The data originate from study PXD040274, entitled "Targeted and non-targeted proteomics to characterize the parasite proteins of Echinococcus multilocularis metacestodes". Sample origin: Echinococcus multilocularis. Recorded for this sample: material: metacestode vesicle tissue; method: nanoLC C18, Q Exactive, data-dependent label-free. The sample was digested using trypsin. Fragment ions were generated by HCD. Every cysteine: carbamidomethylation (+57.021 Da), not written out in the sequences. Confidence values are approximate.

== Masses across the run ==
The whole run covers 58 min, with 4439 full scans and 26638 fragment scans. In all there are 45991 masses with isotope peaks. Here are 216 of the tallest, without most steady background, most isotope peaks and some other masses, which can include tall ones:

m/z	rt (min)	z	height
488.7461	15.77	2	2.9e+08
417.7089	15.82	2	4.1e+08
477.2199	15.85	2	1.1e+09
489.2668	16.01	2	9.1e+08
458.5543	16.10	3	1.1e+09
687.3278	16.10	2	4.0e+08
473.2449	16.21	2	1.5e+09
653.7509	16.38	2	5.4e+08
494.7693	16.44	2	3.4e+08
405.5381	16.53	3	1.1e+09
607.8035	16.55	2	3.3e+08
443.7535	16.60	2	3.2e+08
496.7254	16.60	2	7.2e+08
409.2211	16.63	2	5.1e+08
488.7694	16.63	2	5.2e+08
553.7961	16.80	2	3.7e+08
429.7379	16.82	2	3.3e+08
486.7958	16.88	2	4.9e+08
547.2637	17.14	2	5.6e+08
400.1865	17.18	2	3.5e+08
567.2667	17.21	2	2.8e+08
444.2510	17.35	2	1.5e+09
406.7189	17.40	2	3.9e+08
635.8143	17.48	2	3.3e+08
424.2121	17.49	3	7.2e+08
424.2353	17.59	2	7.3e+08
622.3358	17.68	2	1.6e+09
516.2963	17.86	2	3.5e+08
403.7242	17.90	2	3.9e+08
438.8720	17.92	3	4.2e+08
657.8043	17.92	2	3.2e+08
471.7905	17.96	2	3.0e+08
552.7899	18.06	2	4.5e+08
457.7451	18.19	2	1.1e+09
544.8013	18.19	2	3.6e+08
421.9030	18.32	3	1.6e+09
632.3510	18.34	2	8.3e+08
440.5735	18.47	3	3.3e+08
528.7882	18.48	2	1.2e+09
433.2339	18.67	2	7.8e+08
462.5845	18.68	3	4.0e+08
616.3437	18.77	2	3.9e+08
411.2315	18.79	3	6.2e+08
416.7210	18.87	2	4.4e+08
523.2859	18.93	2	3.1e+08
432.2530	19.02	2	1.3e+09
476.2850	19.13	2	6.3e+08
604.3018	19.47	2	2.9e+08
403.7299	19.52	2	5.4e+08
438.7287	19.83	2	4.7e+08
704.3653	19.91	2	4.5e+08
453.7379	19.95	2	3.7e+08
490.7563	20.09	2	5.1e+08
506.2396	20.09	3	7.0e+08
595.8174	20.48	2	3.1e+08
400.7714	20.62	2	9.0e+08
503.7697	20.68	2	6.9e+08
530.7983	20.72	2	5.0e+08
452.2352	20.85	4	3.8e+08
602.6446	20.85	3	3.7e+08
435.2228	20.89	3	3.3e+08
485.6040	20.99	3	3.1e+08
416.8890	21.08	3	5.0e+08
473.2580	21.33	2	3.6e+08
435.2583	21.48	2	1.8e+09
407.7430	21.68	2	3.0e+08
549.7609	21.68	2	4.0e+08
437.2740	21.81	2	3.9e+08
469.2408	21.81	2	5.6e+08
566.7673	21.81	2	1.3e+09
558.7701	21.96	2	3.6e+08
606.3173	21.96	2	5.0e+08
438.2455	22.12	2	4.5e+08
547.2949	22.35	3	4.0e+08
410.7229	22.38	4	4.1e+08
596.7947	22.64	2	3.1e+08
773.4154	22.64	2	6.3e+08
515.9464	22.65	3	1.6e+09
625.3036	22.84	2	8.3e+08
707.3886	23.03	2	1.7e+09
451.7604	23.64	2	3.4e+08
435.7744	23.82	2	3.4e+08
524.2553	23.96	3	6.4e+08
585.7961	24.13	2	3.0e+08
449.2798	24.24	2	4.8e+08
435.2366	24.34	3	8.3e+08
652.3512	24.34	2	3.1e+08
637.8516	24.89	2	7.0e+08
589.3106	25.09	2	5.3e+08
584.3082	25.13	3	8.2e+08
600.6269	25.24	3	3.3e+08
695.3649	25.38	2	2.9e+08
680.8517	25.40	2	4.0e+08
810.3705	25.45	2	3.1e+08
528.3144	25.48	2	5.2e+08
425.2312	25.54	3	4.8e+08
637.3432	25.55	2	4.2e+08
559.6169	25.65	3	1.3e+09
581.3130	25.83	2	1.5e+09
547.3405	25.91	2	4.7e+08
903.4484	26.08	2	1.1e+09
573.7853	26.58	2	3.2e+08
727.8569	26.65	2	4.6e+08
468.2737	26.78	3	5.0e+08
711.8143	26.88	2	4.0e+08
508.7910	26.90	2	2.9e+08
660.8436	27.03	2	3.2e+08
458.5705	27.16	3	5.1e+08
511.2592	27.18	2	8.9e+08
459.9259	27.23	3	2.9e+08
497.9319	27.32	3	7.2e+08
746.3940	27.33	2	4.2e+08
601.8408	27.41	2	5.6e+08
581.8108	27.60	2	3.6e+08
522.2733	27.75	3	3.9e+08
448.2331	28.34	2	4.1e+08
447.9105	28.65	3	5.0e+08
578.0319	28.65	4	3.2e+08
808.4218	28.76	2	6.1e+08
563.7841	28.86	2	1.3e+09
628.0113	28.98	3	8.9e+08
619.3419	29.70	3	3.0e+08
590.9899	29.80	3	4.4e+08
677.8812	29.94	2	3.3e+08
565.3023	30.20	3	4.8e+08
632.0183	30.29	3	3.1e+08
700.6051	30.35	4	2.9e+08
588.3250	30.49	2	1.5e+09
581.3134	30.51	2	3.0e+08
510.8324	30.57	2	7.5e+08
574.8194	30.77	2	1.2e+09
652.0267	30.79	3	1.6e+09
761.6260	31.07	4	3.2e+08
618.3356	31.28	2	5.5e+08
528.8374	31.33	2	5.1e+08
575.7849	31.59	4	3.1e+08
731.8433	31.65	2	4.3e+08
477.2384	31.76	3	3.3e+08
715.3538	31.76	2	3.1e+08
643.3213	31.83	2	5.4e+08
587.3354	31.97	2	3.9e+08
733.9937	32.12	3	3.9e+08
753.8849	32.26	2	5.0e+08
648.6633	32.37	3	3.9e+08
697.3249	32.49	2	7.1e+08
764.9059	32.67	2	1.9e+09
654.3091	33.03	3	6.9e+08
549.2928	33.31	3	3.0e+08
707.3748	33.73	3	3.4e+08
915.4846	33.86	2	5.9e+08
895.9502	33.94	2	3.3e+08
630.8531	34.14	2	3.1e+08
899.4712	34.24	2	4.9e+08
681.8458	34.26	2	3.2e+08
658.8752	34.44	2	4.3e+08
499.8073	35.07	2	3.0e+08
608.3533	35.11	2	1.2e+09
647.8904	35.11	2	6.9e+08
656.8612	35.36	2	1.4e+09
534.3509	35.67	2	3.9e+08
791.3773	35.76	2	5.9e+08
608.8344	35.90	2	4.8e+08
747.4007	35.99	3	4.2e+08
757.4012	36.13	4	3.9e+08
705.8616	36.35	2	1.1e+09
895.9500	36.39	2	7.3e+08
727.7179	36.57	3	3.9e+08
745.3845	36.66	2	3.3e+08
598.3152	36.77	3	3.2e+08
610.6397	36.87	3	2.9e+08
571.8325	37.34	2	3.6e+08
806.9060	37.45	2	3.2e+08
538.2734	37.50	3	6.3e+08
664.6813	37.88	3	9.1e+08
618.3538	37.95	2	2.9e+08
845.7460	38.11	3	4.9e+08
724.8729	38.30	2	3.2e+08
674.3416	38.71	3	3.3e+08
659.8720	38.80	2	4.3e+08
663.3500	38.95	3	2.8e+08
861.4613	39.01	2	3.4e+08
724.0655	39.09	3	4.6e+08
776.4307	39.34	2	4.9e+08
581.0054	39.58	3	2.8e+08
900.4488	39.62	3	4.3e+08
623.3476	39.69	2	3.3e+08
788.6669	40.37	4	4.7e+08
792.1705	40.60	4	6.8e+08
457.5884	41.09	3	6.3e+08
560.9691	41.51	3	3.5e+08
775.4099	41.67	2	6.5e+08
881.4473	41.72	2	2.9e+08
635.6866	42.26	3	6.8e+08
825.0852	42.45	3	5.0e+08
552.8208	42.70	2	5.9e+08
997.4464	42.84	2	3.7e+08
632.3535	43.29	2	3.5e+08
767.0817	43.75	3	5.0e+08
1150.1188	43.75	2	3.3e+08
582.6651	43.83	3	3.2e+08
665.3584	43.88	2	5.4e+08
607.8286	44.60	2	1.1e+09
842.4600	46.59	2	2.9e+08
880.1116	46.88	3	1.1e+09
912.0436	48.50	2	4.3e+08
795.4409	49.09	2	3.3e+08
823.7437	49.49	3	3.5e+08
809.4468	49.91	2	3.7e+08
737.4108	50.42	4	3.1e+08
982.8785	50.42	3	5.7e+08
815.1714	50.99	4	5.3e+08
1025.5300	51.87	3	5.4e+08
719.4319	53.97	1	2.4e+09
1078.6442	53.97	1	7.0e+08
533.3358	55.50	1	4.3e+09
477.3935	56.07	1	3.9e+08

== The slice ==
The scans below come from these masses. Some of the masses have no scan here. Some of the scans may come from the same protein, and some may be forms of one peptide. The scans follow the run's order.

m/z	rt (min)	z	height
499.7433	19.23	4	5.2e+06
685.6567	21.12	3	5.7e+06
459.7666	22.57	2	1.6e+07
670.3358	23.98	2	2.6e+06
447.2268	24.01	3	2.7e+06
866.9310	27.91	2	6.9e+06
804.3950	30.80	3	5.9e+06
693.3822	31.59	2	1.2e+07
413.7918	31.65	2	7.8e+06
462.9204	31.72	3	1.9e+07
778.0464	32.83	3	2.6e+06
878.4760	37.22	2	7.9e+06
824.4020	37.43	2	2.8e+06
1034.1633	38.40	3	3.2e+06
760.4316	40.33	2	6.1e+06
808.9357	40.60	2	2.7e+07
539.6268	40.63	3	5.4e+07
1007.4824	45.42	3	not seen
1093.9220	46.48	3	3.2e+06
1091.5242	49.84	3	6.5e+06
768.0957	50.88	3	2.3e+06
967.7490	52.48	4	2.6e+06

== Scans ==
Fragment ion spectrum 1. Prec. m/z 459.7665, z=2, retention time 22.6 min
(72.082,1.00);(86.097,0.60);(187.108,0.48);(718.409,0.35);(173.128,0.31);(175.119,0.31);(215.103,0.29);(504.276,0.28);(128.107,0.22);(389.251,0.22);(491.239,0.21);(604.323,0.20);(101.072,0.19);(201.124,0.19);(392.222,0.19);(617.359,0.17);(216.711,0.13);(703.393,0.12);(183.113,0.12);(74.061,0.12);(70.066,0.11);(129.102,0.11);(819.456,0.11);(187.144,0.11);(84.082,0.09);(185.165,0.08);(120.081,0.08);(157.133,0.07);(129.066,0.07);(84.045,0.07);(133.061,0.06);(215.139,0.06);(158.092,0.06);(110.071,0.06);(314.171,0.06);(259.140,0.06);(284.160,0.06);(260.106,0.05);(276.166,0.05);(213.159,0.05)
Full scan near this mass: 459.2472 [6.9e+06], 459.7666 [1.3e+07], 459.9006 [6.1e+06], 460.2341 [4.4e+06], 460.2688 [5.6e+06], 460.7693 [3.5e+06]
Matched peaks:
imm(T) 74.061
imm(E-H2O) 84.045
imm(L/I) 86.097
y1-NH3 158.092
a2 173.128
y1 175.119
b2-H2O 183.113
b2 201.124
y2-NH3 259.140
y2 276.166
y3 389.251
y6 718.409
Potential peptides:
* SLESLLTR | very high
Probable co-eluting peptide: DVVLMQGR, charge 2, m/z 459.25; its peaks: b2 215.103, b3 314.171, y4 491.239, y5 604.323, y6 703.393

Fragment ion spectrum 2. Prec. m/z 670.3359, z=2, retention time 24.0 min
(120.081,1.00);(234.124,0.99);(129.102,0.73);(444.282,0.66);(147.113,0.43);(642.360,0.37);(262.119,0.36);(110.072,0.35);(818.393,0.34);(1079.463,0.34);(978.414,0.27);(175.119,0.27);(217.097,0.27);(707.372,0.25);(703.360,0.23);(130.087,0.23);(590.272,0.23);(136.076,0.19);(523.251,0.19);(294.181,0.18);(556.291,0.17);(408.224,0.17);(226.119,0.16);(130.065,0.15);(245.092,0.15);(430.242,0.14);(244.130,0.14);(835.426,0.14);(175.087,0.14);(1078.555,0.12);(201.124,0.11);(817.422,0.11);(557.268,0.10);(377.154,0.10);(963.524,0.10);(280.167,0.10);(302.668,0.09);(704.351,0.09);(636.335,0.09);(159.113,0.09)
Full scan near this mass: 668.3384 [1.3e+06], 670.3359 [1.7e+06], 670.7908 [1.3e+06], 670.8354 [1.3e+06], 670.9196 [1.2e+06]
Matched peaks:
imm(F) 120.081
y1-H2O 129.102
y1-NH3 130.087
y1 147.113
a2 234.124
int. DK 244.130
b2-NH3 245.092
b2 262.119
y2 294.181
y3 408.224
y4 523.251
y5 636.335
y6 707.372
b7 817.422
y7 835.426
y8 963.524
y9 1078.555
Potential peptides:
* NFDKQAIDNFK | very high

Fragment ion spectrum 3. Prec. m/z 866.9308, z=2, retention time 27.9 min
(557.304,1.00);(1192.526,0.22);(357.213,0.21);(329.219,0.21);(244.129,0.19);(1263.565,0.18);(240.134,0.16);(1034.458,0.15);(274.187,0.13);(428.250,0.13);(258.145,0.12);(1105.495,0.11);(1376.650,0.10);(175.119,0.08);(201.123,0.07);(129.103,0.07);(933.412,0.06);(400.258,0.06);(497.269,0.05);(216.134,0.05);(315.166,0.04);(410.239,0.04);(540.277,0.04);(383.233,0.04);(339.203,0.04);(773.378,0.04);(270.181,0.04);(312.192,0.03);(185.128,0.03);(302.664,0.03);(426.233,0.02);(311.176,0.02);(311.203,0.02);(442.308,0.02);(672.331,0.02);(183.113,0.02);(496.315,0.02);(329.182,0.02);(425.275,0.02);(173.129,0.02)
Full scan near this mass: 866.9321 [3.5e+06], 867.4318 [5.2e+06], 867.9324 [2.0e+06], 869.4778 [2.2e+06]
Matched peaks:
a2 173.129
y1 175.119
b2-H2O 183.113
int. LA 185.128
b2 201.123
b3-H2O 240.134
int. SGV 244.129
b3 258.145
int. GVL 270.181
y2 274.187
a4 329.219
b4-H2O 339.203
b4 357.213
y5-NH3 540.277
y5 557.304
y6 672.331
y7 773.378
y8 933.412
y9 1034.458
y10 1105.495
y11 1192.526
y12 1263.565
y13 1376.650
Potential peptides:
* ISGVLASATCTDPGEVR | very high

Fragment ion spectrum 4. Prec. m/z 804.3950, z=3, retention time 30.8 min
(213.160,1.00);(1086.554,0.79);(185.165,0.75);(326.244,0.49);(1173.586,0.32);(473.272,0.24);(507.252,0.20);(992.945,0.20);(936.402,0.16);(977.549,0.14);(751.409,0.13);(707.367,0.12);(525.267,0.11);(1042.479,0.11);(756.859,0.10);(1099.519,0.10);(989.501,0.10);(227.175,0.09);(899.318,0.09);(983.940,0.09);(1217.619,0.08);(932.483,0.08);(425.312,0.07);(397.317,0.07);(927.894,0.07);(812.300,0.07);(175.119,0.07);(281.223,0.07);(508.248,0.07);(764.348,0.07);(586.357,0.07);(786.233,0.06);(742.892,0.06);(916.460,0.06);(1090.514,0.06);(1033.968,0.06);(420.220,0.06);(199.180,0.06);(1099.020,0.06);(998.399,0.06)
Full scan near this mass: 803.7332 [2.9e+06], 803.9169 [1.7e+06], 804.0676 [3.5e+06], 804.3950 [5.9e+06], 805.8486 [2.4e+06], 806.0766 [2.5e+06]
Matched peaks:
y1 175.119
a2 185.165
int. LL-CO 199.180
b2 213.160
int. LL 227.175
b3 326.244
a4 397.317
y4 420.220
b4 425.312
y5 507.252
y7 707.367
y15++ 764.348
y18-NH3++ 927.894
y9 932.483
y18++ 936.402
y19-H2O++ 983.940
y10 989.501
y19++ 992.945
y20-NH3++ 1033.968
y20++ 1042.479
y11 1086.554
y21-NH3++ 1090.514
y21++ 1099.020
y21++ isotope 1099.519
y12 1173.586
Potential peptides:
* VLLVLNDDCGHSPGPQSISSASR picked at isotope +2 | high

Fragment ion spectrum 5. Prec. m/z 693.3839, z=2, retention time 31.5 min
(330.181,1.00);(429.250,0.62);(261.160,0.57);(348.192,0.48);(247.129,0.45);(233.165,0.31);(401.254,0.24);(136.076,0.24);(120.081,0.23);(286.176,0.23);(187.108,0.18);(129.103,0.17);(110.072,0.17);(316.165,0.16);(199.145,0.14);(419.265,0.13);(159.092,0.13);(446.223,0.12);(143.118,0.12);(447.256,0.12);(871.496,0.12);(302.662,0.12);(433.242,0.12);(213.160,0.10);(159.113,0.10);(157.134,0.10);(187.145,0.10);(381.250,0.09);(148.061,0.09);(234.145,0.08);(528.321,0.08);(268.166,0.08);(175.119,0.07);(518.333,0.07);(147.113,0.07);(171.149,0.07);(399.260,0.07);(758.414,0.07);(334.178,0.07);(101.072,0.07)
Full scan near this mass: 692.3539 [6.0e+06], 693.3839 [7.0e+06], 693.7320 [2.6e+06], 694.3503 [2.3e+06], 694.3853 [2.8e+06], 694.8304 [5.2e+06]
Matched peaks:
imm(H) 110.072
imm(Y) 136.076
y1 175.119
a2 187.145
y6 758.414
y7 871.496
Potential peptides:
* TLYHLENLINR | high

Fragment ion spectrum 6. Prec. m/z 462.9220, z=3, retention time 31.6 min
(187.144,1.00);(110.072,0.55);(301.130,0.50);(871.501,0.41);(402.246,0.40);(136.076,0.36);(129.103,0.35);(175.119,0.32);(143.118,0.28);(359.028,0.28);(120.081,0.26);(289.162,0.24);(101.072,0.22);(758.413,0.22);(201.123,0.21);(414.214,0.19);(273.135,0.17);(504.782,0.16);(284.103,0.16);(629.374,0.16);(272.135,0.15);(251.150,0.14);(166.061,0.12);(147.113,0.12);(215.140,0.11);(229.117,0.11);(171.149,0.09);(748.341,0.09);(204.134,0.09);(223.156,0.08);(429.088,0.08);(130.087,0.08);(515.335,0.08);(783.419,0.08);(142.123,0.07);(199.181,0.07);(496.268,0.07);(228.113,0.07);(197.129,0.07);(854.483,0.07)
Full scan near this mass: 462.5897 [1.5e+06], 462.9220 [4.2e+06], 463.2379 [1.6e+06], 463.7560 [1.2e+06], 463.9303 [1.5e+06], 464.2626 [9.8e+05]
Matched peaks:
imm(H) 110.072
imm(Y) 136.076
y1 175.119
a2 187.144
b2-H2O 197.129
b2 215.140
int. HL-CO 223.156
int. HL 251.150
y2-NH3 272.135
int. YH-CO 273.135
y2 289.162
int. YH 301.130
y3 402.246
int. LYH 414.214
y8-NH3++ 496.268
y8++ 504.782
y4 515.335
y5 629.374
y6 758.413
y7-NH3 854.483
y7 871.501
Potential peptides:
* TLYHLENLINR picked at isotope +1 | very high

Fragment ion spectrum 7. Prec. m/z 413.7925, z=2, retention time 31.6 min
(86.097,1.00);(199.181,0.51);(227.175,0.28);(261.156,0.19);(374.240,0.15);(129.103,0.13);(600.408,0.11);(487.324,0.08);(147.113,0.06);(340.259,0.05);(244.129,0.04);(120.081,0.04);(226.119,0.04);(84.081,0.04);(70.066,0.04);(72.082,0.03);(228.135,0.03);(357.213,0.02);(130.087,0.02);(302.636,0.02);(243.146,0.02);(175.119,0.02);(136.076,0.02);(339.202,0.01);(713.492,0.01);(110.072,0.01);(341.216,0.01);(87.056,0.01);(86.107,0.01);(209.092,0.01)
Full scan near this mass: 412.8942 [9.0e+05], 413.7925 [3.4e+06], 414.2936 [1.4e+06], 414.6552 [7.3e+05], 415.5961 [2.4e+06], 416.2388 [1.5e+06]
Matched peaks:
imm(K-NH3) 84.081
imm(L/I) 86.097
imm(N) 87.056
y1-H2O 129.103
y1-NH3 130.087
y1 147.113
a2 199.181
b2 227.175
int. LN 228.135
y2-H2O 243.146
y2-NH3 244.129
y2 261.156
b3 340.259
int. ILN 341.216
y3-NH3 357.213
y3 374.240
y4 487.324
y5 600.408
y6 713.492
Potential peptides:
* LLIILNK | very high

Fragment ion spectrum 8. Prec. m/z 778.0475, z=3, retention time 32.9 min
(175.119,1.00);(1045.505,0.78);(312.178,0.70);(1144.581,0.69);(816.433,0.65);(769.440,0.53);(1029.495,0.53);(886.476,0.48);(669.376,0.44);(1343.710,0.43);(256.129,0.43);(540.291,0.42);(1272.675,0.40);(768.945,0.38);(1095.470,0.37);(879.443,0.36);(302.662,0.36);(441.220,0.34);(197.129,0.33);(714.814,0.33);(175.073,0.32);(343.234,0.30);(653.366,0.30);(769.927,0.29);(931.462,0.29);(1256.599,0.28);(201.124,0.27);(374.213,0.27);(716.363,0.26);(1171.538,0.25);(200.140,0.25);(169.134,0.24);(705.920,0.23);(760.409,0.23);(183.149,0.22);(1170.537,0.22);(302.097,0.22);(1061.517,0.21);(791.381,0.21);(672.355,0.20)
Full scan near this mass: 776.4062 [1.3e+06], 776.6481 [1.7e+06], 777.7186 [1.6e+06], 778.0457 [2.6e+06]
Matched peaks:
b2 175.073
y1 175.119
int. AK 200.140
b3-H2O 256.129
int. EGD 302.097
y2 312.178
y3 441.220
y4 540.291
y5 653.366
y11++ 672.355
y6 816.433
y15++ 879.443
y7 931.462
y18++ 1029.495
y8 1045.505
y9 1144.581
b12-NH3 1170.537
b12-NH3 isotope 1171.538
y10 1272.675
y11 1343.710
Potential peptides:
* SSVGNEGDEIAKVNDYLVEHR picked at isotope +1 | very high

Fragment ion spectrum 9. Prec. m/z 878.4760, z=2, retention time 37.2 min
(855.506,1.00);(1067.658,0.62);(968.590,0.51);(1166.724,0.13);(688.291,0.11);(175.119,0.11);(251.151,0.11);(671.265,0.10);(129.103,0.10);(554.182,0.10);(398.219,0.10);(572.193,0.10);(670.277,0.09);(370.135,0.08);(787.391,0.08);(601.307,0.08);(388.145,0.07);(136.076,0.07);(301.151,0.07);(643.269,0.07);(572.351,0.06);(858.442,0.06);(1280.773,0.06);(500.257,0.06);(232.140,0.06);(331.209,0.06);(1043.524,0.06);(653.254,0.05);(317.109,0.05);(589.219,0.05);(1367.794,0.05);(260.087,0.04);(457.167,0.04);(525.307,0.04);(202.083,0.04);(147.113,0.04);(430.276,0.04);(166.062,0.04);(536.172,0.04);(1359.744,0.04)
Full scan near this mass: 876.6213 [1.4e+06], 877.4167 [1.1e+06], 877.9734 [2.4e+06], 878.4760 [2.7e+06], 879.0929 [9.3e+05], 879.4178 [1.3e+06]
Matched peaks:
y1 175.119
int. SN 202.083
y2 232.140
int. SGD 260.087
int. SNV 301.151
int. DSN 317.109
y3 331.209
b5-H2O 370.135
b5 388.145
y4 430.276
b6-H2O 457.167
b7-NH3 572.193
y6 572.351
b7 589.219
b8-H2O 670.277
b8-NH3 671.265
b8 688.291
y9 855.506
y10 968.590
y11 1067.658
y12 1166.724
y13 1280.773
y14 1367.794
Potential peptides:
* AGSGDSNVVLPSVAAVVGR picked at isotope +1 | very high

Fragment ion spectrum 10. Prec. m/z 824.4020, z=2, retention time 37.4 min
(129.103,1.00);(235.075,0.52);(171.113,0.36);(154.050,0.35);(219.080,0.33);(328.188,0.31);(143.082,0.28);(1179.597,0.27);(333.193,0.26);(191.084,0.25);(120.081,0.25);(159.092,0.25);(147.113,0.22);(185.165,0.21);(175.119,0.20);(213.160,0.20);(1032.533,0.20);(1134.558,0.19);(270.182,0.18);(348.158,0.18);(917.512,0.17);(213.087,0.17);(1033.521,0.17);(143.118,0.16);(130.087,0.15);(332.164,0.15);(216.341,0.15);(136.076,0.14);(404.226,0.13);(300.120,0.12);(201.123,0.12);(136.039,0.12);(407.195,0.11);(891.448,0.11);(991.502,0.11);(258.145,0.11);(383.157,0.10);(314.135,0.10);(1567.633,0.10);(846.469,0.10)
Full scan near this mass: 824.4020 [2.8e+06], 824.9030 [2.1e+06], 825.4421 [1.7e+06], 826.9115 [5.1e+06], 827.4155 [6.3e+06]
Matched peaks:
y1-H2O 129.103
y1-NH3 130.087
y1 147.113
imm(W) 159.092
a2 171.113
int. PDS 300.120
b3 314.135
y2 333.193
b4-H2O 383.157
y9 1134.558
Potential peptides:
* TPDSLTETNGWIWK | high

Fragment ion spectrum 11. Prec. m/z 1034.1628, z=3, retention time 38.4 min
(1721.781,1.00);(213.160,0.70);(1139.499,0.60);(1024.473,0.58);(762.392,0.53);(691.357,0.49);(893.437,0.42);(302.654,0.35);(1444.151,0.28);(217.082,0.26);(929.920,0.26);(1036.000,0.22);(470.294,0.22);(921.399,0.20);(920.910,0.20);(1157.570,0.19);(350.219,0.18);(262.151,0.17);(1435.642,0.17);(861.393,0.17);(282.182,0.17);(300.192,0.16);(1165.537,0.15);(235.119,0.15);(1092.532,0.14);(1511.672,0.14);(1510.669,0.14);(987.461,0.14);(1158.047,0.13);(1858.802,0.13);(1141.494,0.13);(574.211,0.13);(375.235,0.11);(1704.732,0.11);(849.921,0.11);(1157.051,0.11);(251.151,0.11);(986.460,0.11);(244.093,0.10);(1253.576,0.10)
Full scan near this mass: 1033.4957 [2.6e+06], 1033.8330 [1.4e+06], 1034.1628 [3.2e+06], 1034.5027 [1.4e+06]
Matched peaks:
b2 213.160
int. SE 217.082
int. HP 235.119
int. EN 244.093
int. LH 251.151
y2 262.151
b3-H2O 282.182
b3 300.192
int. VLH 350.219
y3 375.235
y6 691.357
y7 762.392
y16++ 861.393
y8 893.437
y17-H2O++ 920.910
y17-NH3++ 921.399
y17++ 929.920
y18++ 986.460
y9 1024.473
y19++ 1036.000
y20++ 1092.532
y10 1139.499
y21++ 1157.051
y13-H2O 1435.642
y14 1510.669
y14 isotope 1511.672
y16-NH3 1704.732
y16 1721.781
Potential peptides:
* VLSENNEEIVLHPNGNSIDMMAGCVISR picked at isotope +2 | low
* VLSEN(+0.98)NEEIVLHPNGNSIDMMAGCVISR picked at isotope +1 | very low
* VLSENN(+0.98)EEIVLHPNGNSIDMMAGCVISR picked at isotope +1 | very low
A deamidated peptide is hard to tell from a heavier isotope of the unmodified one.

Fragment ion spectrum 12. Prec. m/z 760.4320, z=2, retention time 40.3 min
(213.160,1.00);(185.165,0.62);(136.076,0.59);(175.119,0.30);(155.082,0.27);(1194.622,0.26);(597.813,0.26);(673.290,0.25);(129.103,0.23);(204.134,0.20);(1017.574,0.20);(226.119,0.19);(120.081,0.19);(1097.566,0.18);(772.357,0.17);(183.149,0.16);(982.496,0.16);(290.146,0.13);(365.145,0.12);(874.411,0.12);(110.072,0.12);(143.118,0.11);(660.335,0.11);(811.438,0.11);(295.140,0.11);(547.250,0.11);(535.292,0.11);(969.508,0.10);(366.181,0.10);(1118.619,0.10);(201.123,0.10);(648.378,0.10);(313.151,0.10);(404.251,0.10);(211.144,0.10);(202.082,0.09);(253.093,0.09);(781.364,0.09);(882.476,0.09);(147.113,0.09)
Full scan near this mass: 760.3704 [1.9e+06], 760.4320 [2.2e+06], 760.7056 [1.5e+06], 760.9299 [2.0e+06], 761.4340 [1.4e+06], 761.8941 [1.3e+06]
Matched peaks:
y1-H2O 129.103
imm(Y) 136.076
y1 147.113
int. PG 155.082
int. IP-CO 183.149
a2 185.165
int. TV 201.123
y2 204.134
int. IP 211.144
b2 213.160
int. PGA 226.119
int. PGAS 313.151
y4 404.251
y5 535.292
int. PGASAY 547.250
y12++ 597.813
y6 648.378
y7 811.438
y8 882.476
y9 969.508
y11 1097.566
y12 1194.622
Potential peptides:
* VLIPGASAYLMTVGK | very high

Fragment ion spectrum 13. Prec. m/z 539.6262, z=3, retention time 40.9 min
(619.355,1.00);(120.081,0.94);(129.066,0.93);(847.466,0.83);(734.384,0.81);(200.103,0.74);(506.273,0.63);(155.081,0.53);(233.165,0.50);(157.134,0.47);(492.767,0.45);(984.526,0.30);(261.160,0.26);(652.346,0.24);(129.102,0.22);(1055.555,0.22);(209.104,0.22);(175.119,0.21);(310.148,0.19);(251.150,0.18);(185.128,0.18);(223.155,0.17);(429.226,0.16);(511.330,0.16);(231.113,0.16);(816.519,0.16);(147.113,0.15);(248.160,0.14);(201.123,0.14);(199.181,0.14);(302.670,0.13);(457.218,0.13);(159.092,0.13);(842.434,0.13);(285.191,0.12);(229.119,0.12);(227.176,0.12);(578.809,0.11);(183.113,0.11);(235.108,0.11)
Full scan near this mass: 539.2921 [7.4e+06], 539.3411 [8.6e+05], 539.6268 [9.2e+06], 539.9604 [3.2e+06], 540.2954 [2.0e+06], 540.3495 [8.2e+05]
Matched peaks:
imm(F) 120.081
b2 129.066
int. AL-CO 157.134
y1 175.119
int. AL 185.128
b3 200.103
int. LD-CO 201.123
int. AH 209.104
int. HL-CO 223.155
int. LD 229.119
int. LF-CO 233.165
int. FS 235.108
int. HL 251.150
int. LF 261.160
int. TAH 310.148
int. FTAH 457.218
y8++ 492.767
y4 506.273
y10++ 578.809
y5 619.355
y11++ 652.346
y6 734.384
y7 847.466
y8 984.526
y9 1055.555
Potential peptides:
* GAALFTAHLDLPFSR picked at isotope +1 | very high

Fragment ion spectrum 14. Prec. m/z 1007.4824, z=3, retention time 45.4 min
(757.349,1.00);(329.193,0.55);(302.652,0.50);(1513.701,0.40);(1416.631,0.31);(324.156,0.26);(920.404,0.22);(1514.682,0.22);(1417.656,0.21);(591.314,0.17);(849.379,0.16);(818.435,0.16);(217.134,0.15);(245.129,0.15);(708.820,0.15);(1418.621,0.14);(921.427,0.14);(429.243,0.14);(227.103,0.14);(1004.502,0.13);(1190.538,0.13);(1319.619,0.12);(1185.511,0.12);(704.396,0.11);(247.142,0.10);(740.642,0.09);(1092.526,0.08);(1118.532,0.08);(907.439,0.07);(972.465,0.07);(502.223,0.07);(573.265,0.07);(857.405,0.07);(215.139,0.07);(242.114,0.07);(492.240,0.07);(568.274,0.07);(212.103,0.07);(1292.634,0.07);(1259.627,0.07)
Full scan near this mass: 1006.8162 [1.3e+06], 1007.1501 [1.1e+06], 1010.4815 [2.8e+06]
Matched peaks: none made
Potential peptides: unknown

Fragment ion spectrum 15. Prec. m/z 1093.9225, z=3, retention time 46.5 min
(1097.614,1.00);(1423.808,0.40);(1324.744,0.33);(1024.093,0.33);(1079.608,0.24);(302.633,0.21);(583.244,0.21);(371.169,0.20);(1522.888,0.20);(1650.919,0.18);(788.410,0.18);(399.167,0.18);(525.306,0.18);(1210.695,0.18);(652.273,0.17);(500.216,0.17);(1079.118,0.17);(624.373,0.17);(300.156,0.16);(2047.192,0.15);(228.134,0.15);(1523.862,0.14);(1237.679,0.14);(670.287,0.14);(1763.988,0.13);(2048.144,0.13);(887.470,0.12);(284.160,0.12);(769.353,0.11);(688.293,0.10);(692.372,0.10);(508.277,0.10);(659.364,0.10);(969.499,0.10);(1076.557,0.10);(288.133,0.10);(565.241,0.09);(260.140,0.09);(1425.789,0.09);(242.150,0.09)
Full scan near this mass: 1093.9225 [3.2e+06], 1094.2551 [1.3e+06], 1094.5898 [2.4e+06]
Matched peaks: none made
Potential peptides: unassigned
A peptide near this m/z would explain some peaks: ETWTTSVAEVQPSVLQVVNLPLVERPVCK, charge 3, m/z 1093.58; its peaks: y5 659.364, y6 788.410, y7 887.470, y9 1097.614, y10 1210.695, y11 1324.744, y12 1423.808

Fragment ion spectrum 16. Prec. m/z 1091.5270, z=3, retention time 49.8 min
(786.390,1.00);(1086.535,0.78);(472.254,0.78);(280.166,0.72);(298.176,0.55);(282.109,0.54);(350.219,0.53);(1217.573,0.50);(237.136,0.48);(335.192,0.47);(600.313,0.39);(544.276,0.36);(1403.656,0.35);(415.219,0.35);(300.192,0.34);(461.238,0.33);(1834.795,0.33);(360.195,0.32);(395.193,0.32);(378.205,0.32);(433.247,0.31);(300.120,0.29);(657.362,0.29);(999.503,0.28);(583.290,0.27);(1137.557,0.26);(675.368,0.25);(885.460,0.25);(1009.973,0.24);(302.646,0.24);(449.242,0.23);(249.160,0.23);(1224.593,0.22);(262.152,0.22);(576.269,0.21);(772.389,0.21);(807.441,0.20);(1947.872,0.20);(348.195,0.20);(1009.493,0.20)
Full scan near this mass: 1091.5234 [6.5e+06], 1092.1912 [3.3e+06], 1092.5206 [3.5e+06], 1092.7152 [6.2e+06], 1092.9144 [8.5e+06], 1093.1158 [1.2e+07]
Matched peaks:
int. PSL-H2O 280.166
int. DPS-H2O 282.109
int. PSL 298.176
int. DPS 300.120
b3 300.192
y3 335.192
int. LYA 348.195
int. LYT-H2O 360.195
int. LYT 378.205
b4 415.219
int. TLYA 449.242
int. PSLY 461.238
y4 472.254
y5-NH3 583.290
y5 600.313
y6 786.390
y7 885.460
y8 999.503
y9 1086.535
y10 1217.573
y11 1403.656
y15 1834.795
y16 1947.872
Potential peptides:
* SIVDPSLYTLYALSDNDWMSNVWQHSTK picked at isotope +2 | very high

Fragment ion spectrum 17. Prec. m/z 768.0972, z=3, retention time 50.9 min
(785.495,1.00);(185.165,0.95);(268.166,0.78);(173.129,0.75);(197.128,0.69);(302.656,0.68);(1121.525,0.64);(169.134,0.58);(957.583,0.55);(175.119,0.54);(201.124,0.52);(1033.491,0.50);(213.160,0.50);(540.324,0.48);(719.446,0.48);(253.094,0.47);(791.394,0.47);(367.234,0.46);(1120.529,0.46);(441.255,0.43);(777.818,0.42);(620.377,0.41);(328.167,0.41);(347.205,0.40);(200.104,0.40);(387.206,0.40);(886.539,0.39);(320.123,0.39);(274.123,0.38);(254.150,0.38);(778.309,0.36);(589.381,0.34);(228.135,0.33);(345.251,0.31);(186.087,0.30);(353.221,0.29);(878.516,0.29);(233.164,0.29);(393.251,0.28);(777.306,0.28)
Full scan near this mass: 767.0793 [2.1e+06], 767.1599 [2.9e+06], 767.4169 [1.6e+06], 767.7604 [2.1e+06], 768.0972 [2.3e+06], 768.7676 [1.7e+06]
Matched peaks:
y3++ 173.129
a2 185.165
b2 213.160
int. DGF 320.123
int. PVM 328.167
y3 345.251
int. LCL 387.206
y7++ 393.251
int. PVMI 441.255
int. PVMIV 540.324
y5 589.381
y7 785.495
y8 886.539
y9 957.583
Potential peptides:
* VLDGFLCLLNAQATPVMIVVK picked at isotope +1 | high

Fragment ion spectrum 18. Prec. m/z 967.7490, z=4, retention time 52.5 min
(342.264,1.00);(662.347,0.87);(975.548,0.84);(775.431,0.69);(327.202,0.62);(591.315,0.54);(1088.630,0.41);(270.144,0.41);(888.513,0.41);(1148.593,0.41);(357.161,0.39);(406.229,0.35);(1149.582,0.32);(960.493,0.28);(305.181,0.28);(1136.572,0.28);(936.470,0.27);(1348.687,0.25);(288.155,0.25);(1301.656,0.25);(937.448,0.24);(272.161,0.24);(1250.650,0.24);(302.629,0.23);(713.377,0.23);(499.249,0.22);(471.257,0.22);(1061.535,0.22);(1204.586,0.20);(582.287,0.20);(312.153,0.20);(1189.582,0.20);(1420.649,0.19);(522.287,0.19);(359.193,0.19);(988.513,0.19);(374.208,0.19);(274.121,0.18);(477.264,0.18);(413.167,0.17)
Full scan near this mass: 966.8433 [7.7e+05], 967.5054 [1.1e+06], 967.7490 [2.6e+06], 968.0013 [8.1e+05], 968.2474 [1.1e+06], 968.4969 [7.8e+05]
Matched peaks:
b3-H2O 270.144
int. SLA 272.161
int. CL 274.121
b3 288.155
y3 305.181
int. KPT 327.202
b4 359.193
y4 406.229
int. PDAE 413.167
y5 477.264
b6-H2O 499.249
y6 591.315
y7 662.347
b8-H2O 713.377
y8 775.431
y9 888.513
y10 975.548
y11 1088.630
Potential peptides:
* SSLASATILYTCKPTGSPDAEILECLISLLANATASK picked at isotope +1 | high

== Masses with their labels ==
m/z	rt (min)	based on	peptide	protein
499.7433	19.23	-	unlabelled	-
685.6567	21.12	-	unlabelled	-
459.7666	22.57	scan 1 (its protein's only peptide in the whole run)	SLESLLTR	Acid sphingomyelinase phosphodiesterase 3b (A0A068YFI0) (rests on one peptide)
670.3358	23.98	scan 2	NFDKQAIDNFK	Biotin protein ligase (A0A077RG44)
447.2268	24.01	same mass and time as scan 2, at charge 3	NFDKQAIDNFK	Biotin protein ligase (A0A077RG44)
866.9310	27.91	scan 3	ISGVLASATCTDPGEVR	Biotin protein ligase (A0A077RG44)
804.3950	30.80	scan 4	VLLVLNDDCGHSPGPQSISSASR picked at isotope +2	Biotin protein ligase (A0A077RG44)
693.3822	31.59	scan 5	TLYHLENLINR	Biotin protein ligase (A0A077RG44)
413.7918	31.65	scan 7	LLIILNK	Biotin protein ligase (A0A077RG44)
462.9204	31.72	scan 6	TLYHLENLINR picked at isotope +1	Biotin protein ligase (A0A077RG44)
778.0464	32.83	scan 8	SSVGNEGDEIAKVNDYLVEHR picked at isotope +1	Biotin protein ligase (A0A077RG44)
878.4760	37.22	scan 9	AGSGDSNVVLPSVAAVVGR picked at isotope +1	Biotin protein ligase (A0A077RG44)
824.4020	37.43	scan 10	TPDSLTETNGWIWK	Biotin protein ligase (A0A077RG44)
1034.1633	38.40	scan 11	VLSENNEEIVLHPNGNSIDMMAGCVISR picked at isotope +2 (uncertain)	Biotin protein ligase (A0A077RG44)
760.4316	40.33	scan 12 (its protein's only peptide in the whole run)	VLIPGASAYLMTVGK	Phosphorylated adapter RNA export protein (A0A068Y5T1) (rests on one peptide)
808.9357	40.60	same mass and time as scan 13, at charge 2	GAALFTAHLDLPFSR picked at isotope +1	Biotin protein ligase (A0A077RG44)
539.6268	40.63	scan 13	GAALFTAHLDLPFSR picked at isotope +1	Biotin protein ligase (A0A077RG44)
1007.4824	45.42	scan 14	unlabelled	-
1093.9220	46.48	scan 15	unlabelled	-
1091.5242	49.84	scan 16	SIVDPSLYTLYALSDNDWMSNVWQHSTK picked at isotope +2	Biotin protein ligase (A0A077RG44)
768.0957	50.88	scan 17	VLDGFLCLLNAQATPVMIVVK picked at isotope +1	Biotin protein ligase (A0A077RG44)
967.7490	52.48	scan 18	SSLASATILYTCKPTGSPDAEILECLISLLANATASK picked at isotope +1	Biotin protein ligase (A0A077RG44)

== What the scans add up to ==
- Scans 2, 3, 4, 5, 6, 7, 8, 9, 10, 11, 13, 16, 17 and 18: 13 peptides of Biotin protein ligase (EmuJ_000518400, A0A077RG44). These scans cover residues 44-110, 113-170, 194-230, 311-325, 389-405, 429-458 and 506-533 of its 536 residues.